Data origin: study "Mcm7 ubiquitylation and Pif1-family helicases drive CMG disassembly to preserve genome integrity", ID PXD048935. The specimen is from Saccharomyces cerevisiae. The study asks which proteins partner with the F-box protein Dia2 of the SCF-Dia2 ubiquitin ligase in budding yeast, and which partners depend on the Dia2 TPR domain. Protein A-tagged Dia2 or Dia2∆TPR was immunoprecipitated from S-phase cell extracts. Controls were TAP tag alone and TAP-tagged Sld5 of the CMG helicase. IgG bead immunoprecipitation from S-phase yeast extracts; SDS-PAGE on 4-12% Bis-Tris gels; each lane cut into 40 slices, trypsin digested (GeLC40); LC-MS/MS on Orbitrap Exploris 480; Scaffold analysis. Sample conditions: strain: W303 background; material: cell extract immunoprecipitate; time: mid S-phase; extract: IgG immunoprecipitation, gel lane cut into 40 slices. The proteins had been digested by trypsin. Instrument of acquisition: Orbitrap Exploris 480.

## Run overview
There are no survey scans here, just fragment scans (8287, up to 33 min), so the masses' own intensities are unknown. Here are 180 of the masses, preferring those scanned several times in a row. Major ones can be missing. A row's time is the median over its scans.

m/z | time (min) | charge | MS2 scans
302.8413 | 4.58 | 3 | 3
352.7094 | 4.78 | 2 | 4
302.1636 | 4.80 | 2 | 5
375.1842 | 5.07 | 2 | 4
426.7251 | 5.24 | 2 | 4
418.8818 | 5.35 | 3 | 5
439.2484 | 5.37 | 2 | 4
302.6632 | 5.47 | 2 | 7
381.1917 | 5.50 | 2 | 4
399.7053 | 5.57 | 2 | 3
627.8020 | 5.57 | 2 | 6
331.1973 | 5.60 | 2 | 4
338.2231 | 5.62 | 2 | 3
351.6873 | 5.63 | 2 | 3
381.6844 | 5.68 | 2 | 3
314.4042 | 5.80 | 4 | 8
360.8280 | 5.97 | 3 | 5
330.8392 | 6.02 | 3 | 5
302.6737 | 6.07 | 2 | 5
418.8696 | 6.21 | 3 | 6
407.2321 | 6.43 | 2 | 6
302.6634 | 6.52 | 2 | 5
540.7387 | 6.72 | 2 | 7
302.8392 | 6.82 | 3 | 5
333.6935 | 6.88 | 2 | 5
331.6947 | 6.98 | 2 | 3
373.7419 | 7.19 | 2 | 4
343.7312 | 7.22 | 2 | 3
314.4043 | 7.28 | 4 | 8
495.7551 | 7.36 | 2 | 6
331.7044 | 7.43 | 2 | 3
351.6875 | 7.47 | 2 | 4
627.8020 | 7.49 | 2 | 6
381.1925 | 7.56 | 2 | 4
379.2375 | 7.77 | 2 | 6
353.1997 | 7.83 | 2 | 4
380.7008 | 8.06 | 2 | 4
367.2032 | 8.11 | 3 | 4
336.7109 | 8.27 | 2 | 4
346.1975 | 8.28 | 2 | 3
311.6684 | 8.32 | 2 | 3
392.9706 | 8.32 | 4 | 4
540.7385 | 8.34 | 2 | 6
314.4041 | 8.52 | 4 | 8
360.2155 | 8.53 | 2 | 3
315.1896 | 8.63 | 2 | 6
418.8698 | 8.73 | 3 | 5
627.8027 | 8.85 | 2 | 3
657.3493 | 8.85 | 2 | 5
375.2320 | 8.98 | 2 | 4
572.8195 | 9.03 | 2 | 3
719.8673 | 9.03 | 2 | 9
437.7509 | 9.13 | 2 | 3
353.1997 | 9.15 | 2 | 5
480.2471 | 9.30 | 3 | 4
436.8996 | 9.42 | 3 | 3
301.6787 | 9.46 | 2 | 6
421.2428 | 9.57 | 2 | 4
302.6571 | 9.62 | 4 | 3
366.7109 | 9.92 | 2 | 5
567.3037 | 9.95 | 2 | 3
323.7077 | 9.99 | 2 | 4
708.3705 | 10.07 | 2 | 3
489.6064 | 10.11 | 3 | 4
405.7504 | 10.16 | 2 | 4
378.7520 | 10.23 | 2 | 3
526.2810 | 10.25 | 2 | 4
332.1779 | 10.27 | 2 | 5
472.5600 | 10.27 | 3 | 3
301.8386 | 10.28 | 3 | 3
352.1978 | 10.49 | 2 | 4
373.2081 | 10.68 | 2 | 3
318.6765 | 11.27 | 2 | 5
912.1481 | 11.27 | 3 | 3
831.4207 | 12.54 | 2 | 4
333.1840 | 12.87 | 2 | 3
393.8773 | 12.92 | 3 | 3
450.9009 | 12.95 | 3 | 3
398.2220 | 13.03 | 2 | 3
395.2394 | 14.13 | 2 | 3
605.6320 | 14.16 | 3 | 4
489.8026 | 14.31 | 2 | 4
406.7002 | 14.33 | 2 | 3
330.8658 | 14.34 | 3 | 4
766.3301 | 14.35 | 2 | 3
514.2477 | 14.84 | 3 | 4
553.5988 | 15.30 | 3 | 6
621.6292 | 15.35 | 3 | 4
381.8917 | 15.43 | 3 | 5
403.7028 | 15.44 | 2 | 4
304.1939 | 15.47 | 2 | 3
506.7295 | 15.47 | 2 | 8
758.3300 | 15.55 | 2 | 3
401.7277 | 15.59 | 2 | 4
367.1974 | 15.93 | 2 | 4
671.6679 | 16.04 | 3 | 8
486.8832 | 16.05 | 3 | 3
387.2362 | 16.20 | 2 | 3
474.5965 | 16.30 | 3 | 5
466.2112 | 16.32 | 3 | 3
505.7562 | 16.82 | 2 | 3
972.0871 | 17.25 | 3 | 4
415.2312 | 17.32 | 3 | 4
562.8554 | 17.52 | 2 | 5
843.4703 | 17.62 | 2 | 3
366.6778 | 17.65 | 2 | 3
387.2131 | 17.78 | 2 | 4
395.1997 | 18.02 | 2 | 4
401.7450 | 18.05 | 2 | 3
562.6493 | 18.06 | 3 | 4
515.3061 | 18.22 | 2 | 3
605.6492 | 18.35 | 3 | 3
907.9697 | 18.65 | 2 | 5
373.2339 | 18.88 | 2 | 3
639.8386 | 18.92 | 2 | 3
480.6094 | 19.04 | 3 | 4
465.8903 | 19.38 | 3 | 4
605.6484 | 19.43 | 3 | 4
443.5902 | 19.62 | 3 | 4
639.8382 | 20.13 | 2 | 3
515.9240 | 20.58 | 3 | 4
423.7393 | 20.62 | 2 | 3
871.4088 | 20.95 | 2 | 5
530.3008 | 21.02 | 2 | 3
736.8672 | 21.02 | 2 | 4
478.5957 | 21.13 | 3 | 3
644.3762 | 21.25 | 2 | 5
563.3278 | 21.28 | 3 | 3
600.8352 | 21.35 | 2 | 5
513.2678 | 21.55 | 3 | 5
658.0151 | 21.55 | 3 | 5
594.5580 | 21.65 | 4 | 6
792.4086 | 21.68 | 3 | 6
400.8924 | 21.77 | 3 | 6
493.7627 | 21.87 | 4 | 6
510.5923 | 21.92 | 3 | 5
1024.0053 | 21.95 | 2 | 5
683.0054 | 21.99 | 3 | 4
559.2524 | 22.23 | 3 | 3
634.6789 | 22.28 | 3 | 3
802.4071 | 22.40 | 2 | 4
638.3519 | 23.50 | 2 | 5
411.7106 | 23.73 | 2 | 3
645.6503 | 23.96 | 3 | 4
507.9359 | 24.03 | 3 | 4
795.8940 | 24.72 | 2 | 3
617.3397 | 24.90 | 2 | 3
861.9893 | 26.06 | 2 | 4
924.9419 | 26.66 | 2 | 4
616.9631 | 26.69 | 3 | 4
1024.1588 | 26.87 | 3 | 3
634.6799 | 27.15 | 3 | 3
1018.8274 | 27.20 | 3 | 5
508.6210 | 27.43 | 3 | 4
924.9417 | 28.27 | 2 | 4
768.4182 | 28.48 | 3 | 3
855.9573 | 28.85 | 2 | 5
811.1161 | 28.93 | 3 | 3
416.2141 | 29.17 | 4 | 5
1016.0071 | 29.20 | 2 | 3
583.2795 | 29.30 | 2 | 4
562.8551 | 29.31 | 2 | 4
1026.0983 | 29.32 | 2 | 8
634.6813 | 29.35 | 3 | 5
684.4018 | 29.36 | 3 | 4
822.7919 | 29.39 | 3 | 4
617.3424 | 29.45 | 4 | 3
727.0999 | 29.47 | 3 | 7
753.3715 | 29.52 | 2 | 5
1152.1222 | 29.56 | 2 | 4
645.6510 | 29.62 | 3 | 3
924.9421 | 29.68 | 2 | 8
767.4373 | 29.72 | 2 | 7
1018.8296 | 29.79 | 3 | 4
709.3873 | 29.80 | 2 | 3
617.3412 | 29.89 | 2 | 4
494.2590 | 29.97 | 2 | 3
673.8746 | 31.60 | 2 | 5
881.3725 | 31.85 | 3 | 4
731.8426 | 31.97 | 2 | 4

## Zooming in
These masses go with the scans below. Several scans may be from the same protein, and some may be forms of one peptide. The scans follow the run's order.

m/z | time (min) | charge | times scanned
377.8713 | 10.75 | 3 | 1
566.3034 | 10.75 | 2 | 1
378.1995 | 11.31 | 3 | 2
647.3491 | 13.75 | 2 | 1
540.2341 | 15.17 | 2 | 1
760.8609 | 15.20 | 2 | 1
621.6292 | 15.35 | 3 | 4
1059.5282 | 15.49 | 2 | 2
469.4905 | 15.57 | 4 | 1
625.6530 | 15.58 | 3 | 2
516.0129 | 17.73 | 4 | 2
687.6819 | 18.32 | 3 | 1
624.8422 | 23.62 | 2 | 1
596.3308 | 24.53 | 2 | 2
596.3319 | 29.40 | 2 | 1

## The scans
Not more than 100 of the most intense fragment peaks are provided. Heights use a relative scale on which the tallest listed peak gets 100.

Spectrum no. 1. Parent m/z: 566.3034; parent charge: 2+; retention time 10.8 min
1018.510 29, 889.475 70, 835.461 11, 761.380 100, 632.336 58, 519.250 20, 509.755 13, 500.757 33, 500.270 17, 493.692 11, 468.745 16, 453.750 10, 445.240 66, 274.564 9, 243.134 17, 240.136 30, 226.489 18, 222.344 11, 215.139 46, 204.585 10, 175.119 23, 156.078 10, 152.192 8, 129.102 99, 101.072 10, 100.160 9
Peak labels: 761.38 [y6], 889.48 [y7], 445.24 [y7²⁺], 632.34 [y5], 215.14 [a2], 500.76 [y8-H2O²⁺], 1018.51 [y8], 175.12 [y1], 519.25 [y4], 243.13 [b2], 500.27 [b4], 509.76 [y8²⁺]
Best candidate: IEKELNTER (very high, 99%)
Source protein: Cell division control protein 53 (CDC53, Q12018)

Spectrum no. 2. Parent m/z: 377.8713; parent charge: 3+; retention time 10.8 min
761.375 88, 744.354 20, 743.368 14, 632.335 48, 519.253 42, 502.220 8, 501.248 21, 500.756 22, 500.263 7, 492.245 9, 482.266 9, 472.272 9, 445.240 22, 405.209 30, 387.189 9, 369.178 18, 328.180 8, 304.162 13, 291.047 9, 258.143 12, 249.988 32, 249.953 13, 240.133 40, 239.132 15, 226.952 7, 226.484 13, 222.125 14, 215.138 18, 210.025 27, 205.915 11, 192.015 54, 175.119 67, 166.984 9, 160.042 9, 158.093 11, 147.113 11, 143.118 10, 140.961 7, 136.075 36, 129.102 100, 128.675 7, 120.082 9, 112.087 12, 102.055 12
The same neutral mass as scan 1, in a different charge state and at about the same time. Shared peaks include that scan's b4, y1, y4, y5, y6 and y7²⁺.
Peak labels: 761.38 [y6], 175.12 [y1], 632.34 [y5], 519.25 [y4], 240.13 [internal EK-H2O], 405.21 [y3], 500.76 [y8-H2O²⁺], 445.24 [y7²⁺], 501.25 [y4-H2O], 744.35 [y6-NH3], 215.14 [a2], 369.18 [internal EKE-H2O], 743.37 [y6-H2O], 304.16 [y2], 258.14 [internal EK], 102.06 [Imm-E], 112.09 [Imm-R-NH3], 158.09 [y1-NH3], 387.19 [internal EKE], 482.27 [b4-H2O], 502.22 [y4-NH3], 500.26 [b4]
Best candidate: IEKELNTER (very high, 99%)
Source protein: Cell division control protein 53 (CDC53, Q12018)

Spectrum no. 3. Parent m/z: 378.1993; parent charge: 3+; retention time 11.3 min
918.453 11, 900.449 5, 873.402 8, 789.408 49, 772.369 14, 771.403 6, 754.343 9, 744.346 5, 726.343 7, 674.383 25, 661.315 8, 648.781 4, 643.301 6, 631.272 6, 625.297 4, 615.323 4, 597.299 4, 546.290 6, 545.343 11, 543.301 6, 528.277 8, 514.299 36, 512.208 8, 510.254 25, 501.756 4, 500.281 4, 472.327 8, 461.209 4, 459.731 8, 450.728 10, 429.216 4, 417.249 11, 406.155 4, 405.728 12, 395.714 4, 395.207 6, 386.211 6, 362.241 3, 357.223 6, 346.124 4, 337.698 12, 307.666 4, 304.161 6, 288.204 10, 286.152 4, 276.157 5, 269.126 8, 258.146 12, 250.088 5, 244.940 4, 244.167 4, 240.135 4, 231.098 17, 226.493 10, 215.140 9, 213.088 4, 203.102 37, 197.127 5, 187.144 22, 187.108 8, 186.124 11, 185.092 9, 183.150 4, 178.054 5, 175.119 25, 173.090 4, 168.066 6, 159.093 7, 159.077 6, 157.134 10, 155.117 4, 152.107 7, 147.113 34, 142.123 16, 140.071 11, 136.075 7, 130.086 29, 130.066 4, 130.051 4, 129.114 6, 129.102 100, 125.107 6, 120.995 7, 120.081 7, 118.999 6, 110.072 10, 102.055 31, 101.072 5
Peak labels: 129.10 [y1-H2O], 789.41 [y6], 147.11 [y1], 102.06 [Imm-E], 130.09 [y1-NH3], 674.38 [y5], 510.25 [y8²⁺], 187.14 [a2], 772.37 [y6-NH3], 337.70 [y5²⁺], 258.15 [y2-H2O], 918.45 [y7], 545.34 [y4], 450.73 [y7-H2O²⁺], 215.14 [b2], 459.73 [y7²⁺], 528.28 [internal ERIE], 726.34 [b6-H2O], 771.40 [y6-H2O], 386.21 [y6-H2O²⁺], 395.21 [y6²⁺], 129.11 [Imm-R], 276.16 [y2], 197.13 [b2-H2O], 744.35 [b6], 900.45 [y7-H2O], 130.07 [y2-NH3²⁺], 346.12 [internal TED], 429.22 [b7²⁺]
Best candidate: LTEDERIEK (very high, 99%)
Source protein: Cell division control protein 53 (CDC53, Q12018)

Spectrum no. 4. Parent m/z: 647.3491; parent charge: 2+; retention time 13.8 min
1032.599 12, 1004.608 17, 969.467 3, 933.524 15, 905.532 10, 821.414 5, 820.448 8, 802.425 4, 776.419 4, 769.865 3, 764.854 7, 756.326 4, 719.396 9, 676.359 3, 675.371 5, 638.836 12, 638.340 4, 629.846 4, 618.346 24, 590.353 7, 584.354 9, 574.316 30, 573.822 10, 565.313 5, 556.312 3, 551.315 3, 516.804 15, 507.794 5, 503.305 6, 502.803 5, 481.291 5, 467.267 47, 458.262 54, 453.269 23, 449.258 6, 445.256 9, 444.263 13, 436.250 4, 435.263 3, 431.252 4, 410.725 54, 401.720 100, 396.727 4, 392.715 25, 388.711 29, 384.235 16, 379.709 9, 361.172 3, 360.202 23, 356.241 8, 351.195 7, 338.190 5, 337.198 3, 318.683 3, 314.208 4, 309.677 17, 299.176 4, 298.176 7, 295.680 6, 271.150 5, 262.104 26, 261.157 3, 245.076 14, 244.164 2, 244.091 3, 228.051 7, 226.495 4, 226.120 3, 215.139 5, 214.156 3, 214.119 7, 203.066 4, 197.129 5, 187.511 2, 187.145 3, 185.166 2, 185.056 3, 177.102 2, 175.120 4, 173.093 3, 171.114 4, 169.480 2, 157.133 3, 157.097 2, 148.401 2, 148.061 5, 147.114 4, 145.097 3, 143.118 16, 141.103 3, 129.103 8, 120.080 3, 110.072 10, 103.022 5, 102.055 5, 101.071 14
Peak labels: 401.72 [b7-H2O²⁺], 458.26 [b8-H2O²⁺], 410.73 [b7²⁺], 467.27 [b8²⁺], 262.10 [y2], 618.35 [b5], 360.20 [b6²⁺], 1004.61 [a9], 309.68 [b5²⁺], 384.24 [b3], 516.80 [b9²⁺], 933.52 [b8], 245.08 [y2-NH3], 1032.60 [b9], 638.84 [parent-NH3²⁺], 110.07 [Imm-H], 573.82 [b10²⁺], 905.53 [a8], 719.40 [b6], 820.45 [b7], 356.24 [a3], 351.20 [b6-H2O²⁺], 214.12 [internal VN], 590.35 [a5], 271.15 [b2], 507.79 [b9-H2O²⁺], 215.14 [internal TL], 481.29 [b4], 148.06 [y1], 197.13 [internal TL-H2O], 565.31 [b10-NH3²⁺], 102.06 [Imm-E], 802.43 [b7-H2O], 638.34 [parent-H2O²⁺], 314.21 [internal TLV], 676.36 [y6], 244.09 [y2-H2O], 361.17 [y3], 187.15 [internal TL-CO]
Best candidate: RNLPHTTLVNE (very high, 99%)
Source protein: Cell division control protein 53 (CDC53, Q12018)

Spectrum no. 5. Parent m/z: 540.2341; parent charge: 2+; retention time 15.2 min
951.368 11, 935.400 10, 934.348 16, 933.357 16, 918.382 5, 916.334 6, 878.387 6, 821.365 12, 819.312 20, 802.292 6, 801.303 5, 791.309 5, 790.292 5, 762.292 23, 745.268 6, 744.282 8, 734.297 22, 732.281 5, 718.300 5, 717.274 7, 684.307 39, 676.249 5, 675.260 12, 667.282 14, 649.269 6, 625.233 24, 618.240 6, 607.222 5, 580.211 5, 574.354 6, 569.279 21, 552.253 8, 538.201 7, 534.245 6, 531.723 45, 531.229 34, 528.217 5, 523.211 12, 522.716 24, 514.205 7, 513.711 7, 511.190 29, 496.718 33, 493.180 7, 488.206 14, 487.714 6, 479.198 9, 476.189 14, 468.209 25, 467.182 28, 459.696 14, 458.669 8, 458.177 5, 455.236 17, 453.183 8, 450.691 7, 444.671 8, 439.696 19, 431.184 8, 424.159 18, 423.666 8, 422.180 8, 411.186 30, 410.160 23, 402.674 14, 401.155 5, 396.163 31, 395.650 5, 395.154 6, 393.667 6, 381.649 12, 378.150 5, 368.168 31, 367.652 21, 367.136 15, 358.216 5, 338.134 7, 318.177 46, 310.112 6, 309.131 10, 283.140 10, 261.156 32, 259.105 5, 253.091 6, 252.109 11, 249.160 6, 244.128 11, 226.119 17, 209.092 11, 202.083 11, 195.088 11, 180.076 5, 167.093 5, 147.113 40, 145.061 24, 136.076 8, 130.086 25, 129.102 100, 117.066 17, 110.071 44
Peak labels: 129.10 [y1-H2O], 318.18 [y3], 531.72 [parent-NH3²⁺], 110.07 [Imm-H], 147.11 [y1], 684.31 [y6], 531.23 [parent-H2O²⁺], 496.72 [y10²⁺], 261.16 [y2], 368.17 [a5], 396.16 [b5], 411.19 [y7²⁺], 511.19 [b6], 467.18 [b10²⁺], 468.21 [y9²⁺], 130.09 [y1-NH3], 625.23 [b7], 145.06 [b2], 410.16 [b9²⁺], 762.29 [b8], 734.30 [a8], 569.28 [y5], 819.31 [b9], 439.70 [y8²⁺], 424.16 [internal GHDN], 455.24 [y4], 117.07 [a2], 933.36 [b10], 367.14 [internal HDN], 667.28 [y6-NH3], 402.67 [y7-NH3²⁺], 459.70 [y9-NH3²⁺], 488.21 [y10-NH3²⁺], 821.37 [y7], 381.65 [b8²⁺], 202.08 [b3], 195.09 [internal GH], 252.11 [internal NH], 244.13 [y2-NH3], 935.40 [y9], 309.13 [internal NHG], 552.25 [y5-NH3], 744.28 [b8-H2O], 458.67 [b10-NH3²⁺], 431.18 [y8-NH3²⁺], 493.18 [b6-H2O], 916.33 [b10-NH3], 745.27 [b8-NH3], 802.29 [b9-NH3], 487.71 [y10-H2O²⁺], 310.11 [internal GHD], 878.39 [y8], 253.09 [internal HD], 167.09 [internal GH-CO], 378.15 [b5-H2O], 401.16 [b9-H2O²⁺], 259.11 [b4], 801.30 [b9-H2O], 458.18 [b10-H2O²⁺], 607.22 [b7-H2O], 918.38 [y9-NH3]
Best candidate: SGGGHDNHGNK (very high, 99%)
Source protein: Cell division control protein 53 (CDC53, Q12018)

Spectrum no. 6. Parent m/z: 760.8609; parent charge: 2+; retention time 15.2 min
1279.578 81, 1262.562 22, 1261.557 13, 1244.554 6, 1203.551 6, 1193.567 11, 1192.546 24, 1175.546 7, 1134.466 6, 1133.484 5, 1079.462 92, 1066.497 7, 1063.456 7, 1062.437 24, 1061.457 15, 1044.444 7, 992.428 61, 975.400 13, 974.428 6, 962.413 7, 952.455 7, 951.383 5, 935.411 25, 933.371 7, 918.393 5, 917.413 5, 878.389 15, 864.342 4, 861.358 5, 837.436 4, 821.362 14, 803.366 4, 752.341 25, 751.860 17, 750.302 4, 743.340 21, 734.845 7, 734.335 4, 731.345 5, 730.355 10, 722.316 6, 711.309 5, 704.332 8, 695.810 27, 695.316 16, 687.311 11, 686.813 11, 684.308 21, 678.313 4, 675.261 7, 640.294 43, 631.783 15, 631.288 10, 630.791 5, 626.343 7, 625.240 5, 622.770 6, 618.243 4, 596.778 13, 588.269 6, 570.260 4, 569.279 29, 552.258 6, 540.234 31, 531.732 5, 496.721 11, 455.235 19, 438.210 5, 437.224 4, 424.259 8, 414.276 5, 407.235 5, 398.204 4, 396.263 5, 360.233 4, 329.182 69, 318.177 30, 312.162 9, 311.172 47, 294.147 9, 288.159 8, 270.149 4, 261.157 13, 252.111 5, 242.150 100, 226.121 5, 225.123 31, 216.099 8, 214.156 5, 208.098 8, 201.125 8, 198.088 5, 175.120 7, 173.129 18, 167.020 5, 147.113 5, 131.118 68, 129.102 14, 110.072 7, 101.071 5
Compared with scan 5, this peptide measures about 441.25 Da heavier. The peaks in common include scan 5's y3, y4, y5, y6, y7, y8, y9 and y10²⁺. Moved by the same mass, divided by the ion's charge: scan 5's b6 to 952.46 (b10 here), b7 to 1066.50 (b11 here), b8 to 1203.55 (b12 here), b9²⁺ to 630.79 (b13²⁺ here).
Peak labels: 242.15 [b2], 1079.46 [y11], 1279.58 [y13], 329.18 [b3], 992.43 [y10], 311.17 [b3-H2O], 640.29 [y13²⁺], 540.23 [y11²⁺], 225.12 [b2-NH3], 318.18 [y3], 569.28 [y5], 695.81 [y14-NH3²⁺], 935.41 [y9], 1062.44 [y11-NH3], 1192.55 [y12], 1262.56 [y13-NH3], 684.31 [y6], 455.24 [y4], 173.13 [internal SL-CO], 751.86 [parent-H2O²⁺], 695.32 [y14-H2O²⁺], 878.39 [y8], 1061.46 [y11-H2O], 631.78 [y13-NH3²⁺], 821.36 [y7], 129.10 [y1-H2O], 975.40 [y10-NH3], 596.78 [y12²⁺], 1261.56 [y13-H2O], 261.16 [y2], 496.72 [y10²⁺], 631.29 [y13-H2O²⁺], 424.26 [b4-H2O], 201.13 [internal SL], 216.10 [internal QS], 1066.50 [b11], 952.46 [b10], 110.07 [Imm-H], 588.27 [y12-NH3²⁺], 552.26 [y5-NH3], 974.43 [y10-H2O], 1203.55 [b12], 147.11 [y1], 214.16 [a2], 101.07 [Imm-Q], 252.11 [internal NH], 918.39 [y9-NH3], 438.21 [y4-NH3], 198.09 [internal QS-H2O], 630.79 [b13²⁺], 861.36 [y8-NH3], 437.22 [y4-H2O], 803.37 [y7-H2O]
Best candidate: LQSLSGGGHDNHGNK (very high, 99%)
Source protein: Cell division control protein 53 (CDC53, Q12018)

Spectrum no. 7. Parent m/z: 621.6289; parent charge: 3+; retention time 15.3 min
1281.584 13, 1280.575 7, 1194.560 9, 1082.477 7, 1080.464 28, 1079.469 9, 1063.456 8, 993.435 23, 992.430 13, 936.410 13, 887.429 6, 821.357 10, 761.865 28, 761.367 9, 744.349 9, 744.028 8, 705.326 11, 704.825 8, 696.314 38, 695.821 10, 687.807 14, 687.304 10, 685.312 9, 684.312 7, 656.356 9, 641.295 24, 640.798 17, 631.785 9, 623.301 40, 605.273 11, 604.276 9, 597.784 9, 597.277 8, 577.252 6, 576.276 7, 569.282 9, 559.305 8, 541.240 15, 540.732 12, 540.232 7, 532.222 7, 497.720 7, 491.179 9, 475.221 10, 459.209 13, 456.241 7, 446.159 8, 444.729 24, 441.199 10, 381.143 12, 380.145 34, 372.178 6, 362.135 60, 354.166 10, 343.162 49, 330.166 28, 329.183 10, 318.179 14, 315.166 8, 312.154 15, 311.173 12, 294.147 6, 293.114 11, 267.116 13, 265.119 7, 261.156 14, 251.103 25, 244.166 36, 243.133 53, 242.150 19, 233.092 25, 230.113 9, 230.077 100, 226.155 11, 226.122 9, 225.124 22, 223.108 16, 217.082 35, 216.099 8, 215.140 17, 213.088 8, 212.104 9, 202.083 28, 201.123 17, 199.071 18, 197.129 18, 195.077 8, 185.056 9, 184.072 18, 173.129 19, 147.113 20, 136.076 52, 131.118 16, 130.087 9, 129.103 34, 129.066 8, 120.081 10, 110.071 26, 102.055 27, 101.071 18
Against scan 6, this peptide measures about 342.16 Da heavier. Recurring here: that scan's y2, y3, y5, y6, y7, y10, y11 and y11²⁺.
Peak labels: 230.08 [b2], 343.16 [b3], 696.31 [b14-NH3²⁺], 129.10 [y1-H2O], 202.08 [a2], 110.07 [Imm-H], 147.11 [y1], 101.07 [Imm-Q], 318.18 [y3], 261.16 [y2], 992.43 [y10], 459.21 [y9-H2O²⁺], 311.17 [internal LQS-H2O], 705.33 [b14²⁺ 13C], 329.18 [internal LQS], 695.82 [b14-H2O²⁺], 821.36 [y7], 1079.47 [y11], 569.28 [y5], 130.09 [y1-NH3], 631.79 [y13-NH3²⁺], 315.17 [a3], 704.83 [b14²⁺], 540.23 [y11²⁺], 456.24 [b4], 684.31 [y6]
Best candidate: NDILQSLSGGGHDNHGNK (very high, 99%)
Source protein: Cell division control protein 53 (CDC53, Q12018)

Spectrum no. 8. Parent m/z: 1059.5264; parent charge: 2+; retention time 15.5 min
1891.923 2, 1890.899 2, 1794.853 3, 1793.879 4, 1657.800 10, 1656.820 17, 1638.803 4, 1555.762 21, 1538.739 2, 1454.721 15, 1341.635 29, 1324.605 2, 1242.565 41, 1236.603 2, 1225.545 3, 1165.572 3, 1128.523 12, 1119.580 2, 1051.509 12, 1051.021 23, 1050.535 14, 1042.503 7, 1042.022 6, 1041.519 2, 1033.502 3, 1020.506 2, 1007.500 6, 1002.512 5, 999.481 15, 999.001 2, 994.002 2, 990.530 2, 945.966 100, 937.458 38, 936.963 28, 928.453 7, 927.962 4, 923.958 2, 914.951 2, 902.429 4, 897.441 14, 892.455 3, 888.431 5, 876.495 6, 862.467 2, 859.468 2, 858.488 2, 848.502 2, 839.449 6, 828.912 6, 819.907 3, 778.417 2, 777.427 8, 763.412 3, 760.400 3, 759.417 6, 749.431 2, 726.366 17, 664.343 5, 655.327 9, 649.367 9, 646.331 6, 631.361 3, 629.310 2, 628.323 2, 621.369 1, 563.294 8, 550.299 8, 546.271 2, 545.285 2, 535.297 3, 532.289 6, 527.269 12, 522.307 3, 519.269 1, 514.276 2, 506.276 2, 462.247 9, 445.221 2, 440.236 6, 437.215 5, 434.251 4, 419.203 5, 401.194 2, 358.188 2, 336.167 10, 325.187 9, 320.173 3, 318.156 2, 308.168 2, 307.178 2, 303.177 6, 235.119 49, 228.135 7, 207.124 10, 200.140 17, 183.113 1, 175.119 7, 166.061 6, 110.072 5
Peak labels: 945.97 [y16²⁺], 235.12 [internal PH], 1242.57 [y10], 937.46 [y16-NH3²⁺], 1341.64 [y11], 936.96 [y16-H2O²⁺], 1051.02 [parent-NH3²⁺], 1555.76 [y13], 726.37 [y6], 200.14 [a2], 1656.82 [y14], 1454.72 [y12], 999.48 [y8], 897.44 [y15²⁺], 1050.54 [parent-H2O²⁺], 527.27 [y4], 1128.52 [y9], 207.12 [internal PH-CO], 336.17 [internal PHT], 462.25 [b4], 649.37 [internal PHTTLV], 325.19 [b3], 655.33 [y5], 550.30 [internal PHTTL], 563.29 [b5], 777.43 [b7], 175.12 [y1], 228.14 [b2], 876.50 [b8], 303.18 [y2], 839.45 [y7], 828.91 [y14²⁺], 646.33 [b6-H2O], 440.24 [y3], 759.42 [b7-H2O], 888.43 [y15-H2O²⁺], 1002.51 [y17²⁺], 664.34 [b6], 110.07 [Imm-H], 437.22 [internal PHTT], 1793.88 [y15], 434.25 [a4], 1638.80 [y14-H2O], 1225.55 [y10-NH3], 535.30 [a5], 760.40 [b7-NH3], 819.91 [y14-H2O²⁺], 318.16 [internal PHT-H2O], 545.29 [b5-H2O], 445.22 [b4-NH3], 749.43 [a7], 1119.58 [b10], 994.00 [y17-NH3²⁺], 1324.61 [y11-NH3], 990.53 [b9], 307.18 [b3-H2O], 546.27 [b5-NH3], 1538.74 [y13-NH3], 859.47 [b8-NH3], 858.49 [b8-H2O], 848.50 [a8]
Best candidate: NLPHTTLVNEC(+57.02)IAQSHQR (very high, 99%)
Source protein: Cell division control protein 53 (CDC53, Q12018)

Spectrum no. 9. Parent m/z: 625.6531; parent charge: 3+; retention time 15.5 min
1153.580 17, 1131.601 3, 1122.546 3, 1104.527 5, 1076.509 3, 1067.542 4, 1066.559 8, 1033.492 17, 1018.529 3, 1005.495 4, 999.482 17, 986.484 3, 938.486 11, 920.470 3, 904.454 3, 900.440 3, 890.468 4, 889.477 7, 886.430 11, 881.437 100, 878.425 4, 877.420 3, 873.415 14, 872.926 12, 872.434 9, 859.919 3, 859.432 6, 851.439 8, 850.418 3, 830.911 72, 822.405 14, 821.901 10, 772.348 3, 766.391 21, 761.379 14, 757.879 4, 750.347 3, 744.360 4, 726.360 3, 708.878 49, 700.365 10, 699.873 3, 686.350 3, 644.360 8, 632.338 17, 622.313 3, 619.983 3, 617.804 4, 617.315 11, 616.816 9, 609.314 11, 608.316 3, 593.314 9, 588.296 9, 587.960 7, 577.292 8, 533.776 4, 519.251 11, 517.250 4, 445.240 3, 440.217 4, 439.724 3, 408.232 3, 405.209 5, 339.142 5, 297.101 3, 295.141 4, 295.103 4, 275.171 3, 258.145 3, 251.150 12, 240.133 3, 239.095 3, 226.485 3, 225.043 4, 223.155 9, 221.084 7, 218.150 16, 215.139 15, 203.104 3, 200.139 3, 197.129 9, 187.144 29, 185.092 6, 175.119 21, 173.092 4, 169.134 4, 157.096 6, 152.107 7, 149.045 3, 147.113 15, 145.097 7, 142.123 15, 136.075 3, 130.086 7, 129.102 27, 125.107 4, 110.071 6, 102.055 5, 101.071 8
Relative to scan 3, the neutral mass is about 742.36 Da heavier. Recurring here: that scan's b2 and b6. Shifted by that mass, divided by the ion's charge: that scan's y1 to 889.48 (y7 here), y2 to 1018.53 (y8 here), y5²⁺ to 708.88 (y11²⁺ here), y6²⁺ to 766.39 (y12²⁺ here), y7²⁺ to 830.91 (y13²⁺ here).
Peak labels: 881.44 [y14²⁺], 830.91 [y13²⁺], 708.88 [y11²⁺], 187.14 [a2], 766.39 [y12²⁺], 175.12 [y1], 632.34 [y5], 215.14 [b2], 822.41 [y13-NH3²⁺], 761.38 [y6], 872.93 [y14-NH3²⁺], 519.25 [y4], 700.37 [y11-NH3²⁺], 821.90 [y13-H2O²⁺], 197.13 [b2-H2O], 588.30 [y14³⁺ 13C], 644.36 [y10²⁺], 889.48 [y7], 587.96 [y14³⁺], 405.21 [y3], 102.06 [Imm-E], 744.36 [b6], 757.88 [y12-NH3²⁺], 619.98 [parent-NH3³⁺], 986.48 [b8], 258.15 [internal EK], 1018.53 [y8], 240.13 [internal EK-H2O], 622.31 [b10²⁺], 699.87 [y11-H2O²⁺], 445.24 [y7²⁺], 1131.60 [y9]
Best candidate: LTEDERIEKELNTER (very high, 99%)
Source protein: Cell division control protein 53 (CDC53, Q12018)

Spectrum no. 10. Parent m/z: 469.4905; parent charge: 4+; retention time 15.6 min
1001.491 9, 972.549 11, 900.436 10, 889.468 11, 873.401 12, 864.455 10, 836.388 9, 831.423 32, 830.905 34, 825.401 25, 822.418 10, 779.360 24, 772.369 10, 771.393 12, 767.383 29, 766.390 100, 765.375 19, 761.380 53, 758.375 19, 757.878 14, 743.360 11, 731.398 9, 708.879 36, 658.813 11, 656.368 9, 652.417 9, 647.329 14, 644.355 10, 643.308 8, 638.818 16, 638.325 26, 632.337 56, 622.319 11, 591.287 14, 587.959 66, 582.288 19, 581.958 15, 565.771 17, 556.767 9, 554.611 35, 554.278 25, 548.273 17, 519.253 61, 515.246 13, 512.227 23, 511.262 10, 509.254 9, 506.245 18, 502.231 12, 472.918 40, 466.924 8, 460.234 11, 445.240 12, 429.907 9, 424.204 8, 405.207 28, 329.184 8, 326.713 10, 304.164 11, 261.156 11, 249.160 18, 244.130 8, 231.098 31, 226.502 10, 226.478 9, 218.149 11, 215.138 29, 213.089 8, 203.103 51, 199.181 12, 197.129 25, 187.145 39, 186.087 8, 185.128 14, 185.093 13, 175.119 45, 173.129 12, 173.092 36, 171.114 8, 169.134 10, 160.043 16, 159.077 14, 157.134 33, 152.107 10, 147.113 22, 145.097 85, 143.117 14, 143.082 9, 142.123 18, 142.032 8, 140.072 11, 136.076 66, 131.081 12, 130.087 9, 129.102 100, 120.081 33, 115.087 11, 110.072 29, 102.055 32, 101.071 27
The same neutral mass as scan 9, in a different charge state and at about the same time. Recurring here: scan 9's y6, y7, y7²⁺, y10²⁺, y11²⁺, y12²⁺, y13²⁺ and y14³⁺.
Peak labels: 766.39 [y12²⁺], 587.96 [y14³⁺], 519.25 [y4], 632.34 [y5], 761.38 [y6], 175.12 [y1], 472.92 [y11³⁺], 187.15 [a2], 708.88 [y11²⁺], 554.61 [y13³⁺ 13C], 830.91 [y13²⁺], 102.06 [Imm-E], 215.14 [b2], 405.21 [y3], 197.13 [b2-H2O], 554.28 [y13³⁺], 758.38 [y12-NH3²⁺ 13C], 757.88 [y12-NH3²⁺], 502.23 [y4-NH3], 445.24 [y7²⁺], 889.47 [y7], 304.16 [y2], 743.36 [y6-H2O], 622.32 [b10²⁺], 511.26 [y12³⁺], 644.36 [y10²⁺], 429.91 [y10³⁺], 1001.49 [y8-NH3], 329.18 [internal LNT]
Best candidate: LTEDERIEKELNTER (very high, 99%)
Source protein: Cell division control protein 53 (CDC53, Q12018)

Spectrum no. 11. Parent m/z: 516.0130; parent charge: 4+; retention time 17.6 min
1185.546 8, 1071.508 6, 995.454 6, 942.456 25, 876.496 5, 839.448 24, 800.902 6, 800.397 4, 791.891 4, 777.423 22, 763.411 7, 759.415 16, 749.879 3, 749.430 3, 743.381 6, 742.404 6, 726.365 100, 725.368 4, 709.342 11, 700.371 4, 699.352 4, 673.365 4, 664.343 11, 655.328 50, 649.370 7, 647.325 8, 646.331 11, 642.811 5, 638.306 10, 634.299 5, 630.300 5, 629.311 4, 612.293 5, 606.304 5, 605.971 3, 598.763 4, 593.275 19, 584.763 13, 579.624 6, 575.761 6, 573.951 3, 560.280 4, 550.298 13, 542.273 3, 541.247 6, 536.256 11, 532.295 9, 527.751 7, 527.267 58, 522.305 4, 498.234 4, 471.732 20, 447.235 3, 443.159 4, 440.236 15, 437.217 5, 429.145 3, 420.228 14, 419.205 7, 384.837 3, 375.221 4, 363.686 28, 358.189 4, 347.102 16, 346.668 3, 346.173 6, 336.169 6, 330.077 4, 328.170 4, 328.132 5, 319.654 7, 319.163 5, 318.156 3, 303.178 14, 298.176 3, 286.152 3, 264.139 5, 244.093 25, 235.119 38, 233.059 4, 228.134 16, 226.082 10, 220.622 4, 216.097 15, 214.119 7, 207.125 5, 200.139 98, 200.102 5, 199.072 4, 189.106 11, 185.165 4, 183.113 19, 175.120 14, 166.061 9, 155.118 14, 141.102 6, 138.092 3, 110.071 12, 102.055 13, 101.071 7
Against scan 8, this peptide measures about 57.02 Da lighter. Shared peaks include scan 8's b8, y1, y2, y3, y4, y5, y6 and y7. Shifted by that mass, divided by the ion's charge: scan 8's y8 to 942.46, y9 to 1071.51, y10 to 1185.55, y14²⁺ to 800.40.
Peak labels: 726.37 [y6], 200.14 [a2], 527.27 [y4], 655.33 [y5], 235.12 [internal PH], 363.69 [y6²⁺], 244.09 [internal NE], 942.46 [y8], 839.45 [y7], 777.42 [b7], 471.73 [y8²⁺], 593.28 [y10²⁺], 759.42 [b7-H2O], 347.10 [internal NEC], 228.13 [b2], 440.24 [y3], 216.10 [internal QS], 175.12 [y1], 303.18 [y2], 420.23 [y7²⁺], 102.06 [Imm-E], 584.76 [y10-NH3²⁺], 550.30 [internal PHTTL], 110.07 [Imm-H], 536.26 [y9²⁺], 709.34 [y6-NH3], 664.34 [b6], 646.33 [b6-H2O], 226.08 [internal NE-H2O], 638.31 [y5-NH3], 1185.55 [y10], 647.33 [b6-NH3], 649.37 [internal PHTTLV], 319.65 [y5-NH3²⁺], 214.12 [internal VN], 101.07 [Imm-Q], 1071.51 [y9], 336.17 [internal PHT], 579.62 [y15³⁺], 800.90 [y14²⁺ 13C], 264.14 [y4²⁺], 207.13 [internal PH-CO], 437.22 [internal PHTT], 876.50 [b8], 642.81 [y11²⁺], 200.10 [internal AQ], 319.16 [y5-H2O²⁺], 634.30 [y11-NH3²⁺], 800.40 [y14²⁺], 233.06 [internal EC], 220.62 [y3²⁺], 328.17 [y5²⁺], 791.89 [y14-NH3²⁺], 699.35 [y12²⁺], 286.15 [y2-NH3], 749.88 [y13²⁺], 749.43 [a7], 318.16 [internal PHT-H2O]
Best candidate: NLPHTTLVNECIAQSHQR (very high, 99%)
Source protein: Cell division control protein 53 (CDC53, Q12018)

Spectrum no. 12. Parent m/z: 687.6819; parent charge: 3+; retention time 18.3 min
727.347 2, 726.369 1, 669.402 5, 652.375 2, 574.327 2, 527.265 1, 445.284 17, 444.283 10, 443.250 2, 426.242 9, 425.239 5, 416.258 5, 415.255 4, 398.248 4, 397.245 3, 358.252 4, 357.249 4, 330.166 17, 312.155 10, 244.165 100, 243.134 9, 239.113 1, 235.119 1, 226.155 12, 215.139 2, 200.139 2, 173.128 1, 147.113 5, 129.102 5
Peak labels: 200.14 [a2], 726.37 [y6], 527.27 [y4]
Best candidate: NLPHTTLVNECIAQSHQR (low, 60%); or another sequence or form (low, 40%)
Source protein: Cell division control protein 53 (CDC53, Q12018), if the peptide is right

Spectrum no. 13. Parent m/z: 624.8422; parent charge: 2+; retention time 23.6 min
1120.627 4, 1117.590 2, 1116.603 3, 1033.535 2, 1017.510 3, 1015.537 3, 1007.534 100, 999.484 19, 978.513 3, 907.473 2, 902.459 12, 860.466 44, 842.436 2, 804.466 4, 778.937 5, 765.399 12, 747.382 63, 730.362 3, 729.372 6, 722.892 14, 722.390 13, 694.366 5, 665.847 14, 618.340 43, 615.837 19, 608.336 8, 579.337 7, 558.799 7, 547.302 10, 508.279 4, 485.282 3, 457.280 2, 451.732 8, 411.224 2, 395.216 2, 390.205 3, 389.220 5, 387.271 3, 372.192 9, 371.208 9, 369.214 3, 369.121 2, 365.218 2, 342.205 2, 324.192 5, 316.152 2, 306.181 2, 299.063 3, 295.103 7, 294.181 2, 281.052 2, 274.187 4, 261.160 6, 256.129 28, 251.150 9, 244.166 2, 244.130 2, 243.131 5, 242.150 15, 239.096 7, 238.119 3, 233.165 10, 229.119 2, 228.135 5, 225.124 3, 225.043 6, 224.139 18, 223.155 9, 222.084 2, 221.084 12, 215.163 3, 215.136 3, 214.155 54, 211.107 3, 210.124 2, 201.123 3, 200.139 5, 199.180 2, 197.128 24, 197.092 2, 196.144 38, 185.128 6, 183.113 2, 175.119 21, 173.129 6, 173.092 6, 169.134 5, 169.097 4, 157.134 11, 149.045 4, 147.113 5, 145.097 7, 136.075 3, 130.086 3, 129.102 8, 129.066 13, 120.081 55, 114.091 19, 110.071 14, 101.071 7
Peak labels: 1007.53 [y8], 747.38 [y6], 120.08 [Imm-F], 214.16 [a2], 860.47 [y7], 618.34 [y5], 175.12 [y1], 615.84 [parent-H2O²⁺], 224.14 [b2-H2O], 242.15 [b2], 233.17 [internal IF-CO], 547.30 [y4], 372.19 [b3-NH3], 371.21 [b3-H2O], 101.07 [a1], 729.37 [y6-H2O], 261.16 [internal IF], 389.22 [b3], 274.19 [y2], 1120.63 [y9], 225.12 [b2-NH3], 390.21 [internal FLE], 387.27 [y3], 730.36 [y6-NH3]
Best candidate: QIFLEAC(+57.02)IVR (very high, 99%)
Source protein: Cell division control protein 53 (CDC53, Q12018)

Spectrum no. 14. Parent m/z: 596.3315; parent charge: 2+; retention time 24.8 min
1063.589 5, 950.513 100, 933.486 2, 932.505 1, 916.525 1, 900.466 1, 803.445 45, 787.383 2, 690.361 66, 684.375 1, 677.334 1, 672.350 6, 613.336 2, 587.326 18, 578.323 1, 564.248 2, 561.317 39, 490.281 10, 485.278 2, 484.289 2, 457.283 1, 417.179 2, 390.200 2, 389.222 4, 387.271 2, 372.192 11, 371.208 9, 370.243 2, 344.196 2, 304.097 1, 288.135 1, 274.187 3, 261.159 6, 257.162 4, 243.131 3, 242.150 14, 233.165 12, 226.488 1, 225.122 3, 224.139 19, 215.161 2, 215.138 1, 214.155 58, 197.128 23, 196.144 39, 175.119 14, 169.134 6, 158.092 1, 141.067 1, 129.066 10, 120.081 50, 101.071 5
Relative to scan 13, the neutral mass is about 57.02 Da lighter. The peaks in common include that scan's b2, b3, y1, y2 and y3. Moved by the same mass: that scan's y4 to 490.28, y5 to 561.32, y6 to 690.36, y7 to 803.45, y8 to 950.51.
Peak labels: 950.51 [y8], 690.36 [y6], 214.16 [a2], 120.08 [Imm-F], 803.45 [y7], 561.32 [y5], 224.14 [b2-H2O], 587.33 [parent-H2O²⁺], 175.12 [y1], 242.15 [b2], 233.17 [internal IF-CO], 372.19 [b3-NH3], 490.28 [y4], 371.21 [b3-H2O], 261.16 [internal IF], 672.35 [y6-H2O], 101.07 [a1], 1063.59 [y9], 389.22 [b3], 257.16 [y2-NH3], 274.19 [y2], 225.12 [b2-NH3], 387.27 [y3], 215.16 [a2 13C], 390.20 [internal FLE], 417.18 [internal LEAC], 485.28 [b4-NH3], 613.34 [b5-H2O], 484.29 [b4-H2O], 787.38 [b7-H2O], 933.49 [y8-NH3], 370.24 [y3-NH3], 932.51 [y8-H2O], 900.47 [b8-H2O], 158.09 [y1-NH3], 304.10 [internal EAC], 288.14 [internal ACI], 684.38 [b6-H2O]
Best candidate: QIFLEACIVR (very high, 99%)
Source protein: Cell division control protein 53 (CDC53, Q12018)

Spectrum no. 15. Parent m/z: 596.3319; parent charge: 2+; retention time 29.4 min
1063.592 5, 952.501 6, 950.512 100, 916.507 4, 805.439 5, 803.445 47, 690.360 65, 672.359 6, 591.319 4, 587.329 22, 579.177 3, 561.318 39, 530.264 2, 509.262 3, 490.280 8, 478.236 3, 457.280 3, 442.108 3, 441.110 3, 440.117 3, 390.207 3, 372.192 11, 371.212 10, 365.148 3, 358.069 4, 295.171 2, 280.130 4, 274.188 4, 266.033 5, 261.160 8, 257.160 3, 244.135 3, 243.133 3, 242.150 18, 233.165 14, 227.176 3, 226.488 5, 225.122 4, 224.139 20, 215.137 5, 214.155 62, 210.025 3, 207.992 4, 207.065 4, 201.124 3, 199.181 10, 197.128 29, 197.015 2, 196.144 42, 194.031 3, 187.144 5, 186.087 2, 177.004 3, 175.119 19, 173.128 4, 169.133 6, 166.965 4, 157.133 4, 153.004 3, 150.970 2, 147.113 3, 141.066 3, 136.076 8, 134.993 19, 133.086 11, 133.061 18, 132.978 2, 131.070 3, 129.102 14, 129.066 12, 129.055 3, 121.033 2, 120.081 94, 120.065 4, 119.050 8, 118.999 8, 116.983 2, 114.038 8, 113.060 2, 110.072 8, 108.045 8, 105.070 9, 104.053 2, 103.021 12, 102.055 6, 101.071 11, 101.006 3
The same precursor as scan 14, but 5 min later. Recurring here: that scan's y1, y2, y4, y5, y6, y7, y8 and y9.
Peak labels: 950.51 [y8], 120.08 [Imm-F], 690.36 [y6], 214.16 [a2], 803.45 [y7], 561.32 [y5], 587.33 [parent-H2O²⁺], 224.14 [b2-H2O], 175.12 [y1], 242.15 [b2], 233.17 [internal IF-CO], 101.07 [a1], 372.19 [b3-NH3], 371.21 [b3-H2O], 261.16 [internal IF], 490.28 [y4], 102.06 [Imm-E], 1063.59 [y9], 215.14 [internal LE-CO], 274.19 [y2], 225.12 [b2-NH3], 243.13 [internal LE], 257.16 [y2-NH3]
Best candidate: QIFLEACIVR (very high, 99%)
Source protein: Cell division control protein 53 (CDC53, Q12018)

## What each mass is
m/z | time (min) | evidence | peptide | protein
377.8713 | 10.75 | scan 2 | IEKELNTER | CDC53
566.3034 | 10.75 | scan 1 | IEKELNTER | CDC53
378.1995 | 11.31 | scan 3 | LTEDERIEK | CDC53
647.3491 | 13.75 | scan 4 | RNLPHTTLVNE | CDC53
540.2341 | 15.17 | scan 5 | SGGGHDNHGNK | CDC53
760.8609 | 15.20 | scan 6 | LQSLSGGGHDNHGNK | CDC53
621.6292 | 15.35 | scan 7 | NDILQSLSGGGHDNHGNK | CDC53
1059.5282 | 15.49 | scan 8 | NLPHTTLVNEC(+57.02)IAQSHQR | CDC53
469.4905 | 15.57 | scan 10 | LTEDERIEKELNTER | CDC53
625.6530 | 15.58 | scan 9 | LTEDERIEKELNTER | CDC53
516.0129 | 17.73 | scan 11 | NLPHTTLVNECIAQSHQR | CDC53
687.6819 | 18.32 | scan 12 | NLPHTTLVNECIAQSHQR (uncertain) | CDC53, if the peptide is right
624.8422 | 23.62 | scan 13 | QIFLEAC(+57.02)IVR | CDC53
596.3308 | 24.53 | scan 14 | QIFLEACIVR | CDC53
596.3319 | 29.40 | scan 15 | QIFLEACIVR | CDC53

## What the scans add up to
- Scans 1, 2, 3, 4, 5, 6, 7, 8, 9, 10, 11, 13, 14 and 15: 9 peptides of Cell division control protein 53 (CDC53, Q12018). These scans cover residues 710-727, 733-757 and 763-781 of its 815 residues. Scan 12 may belong here too.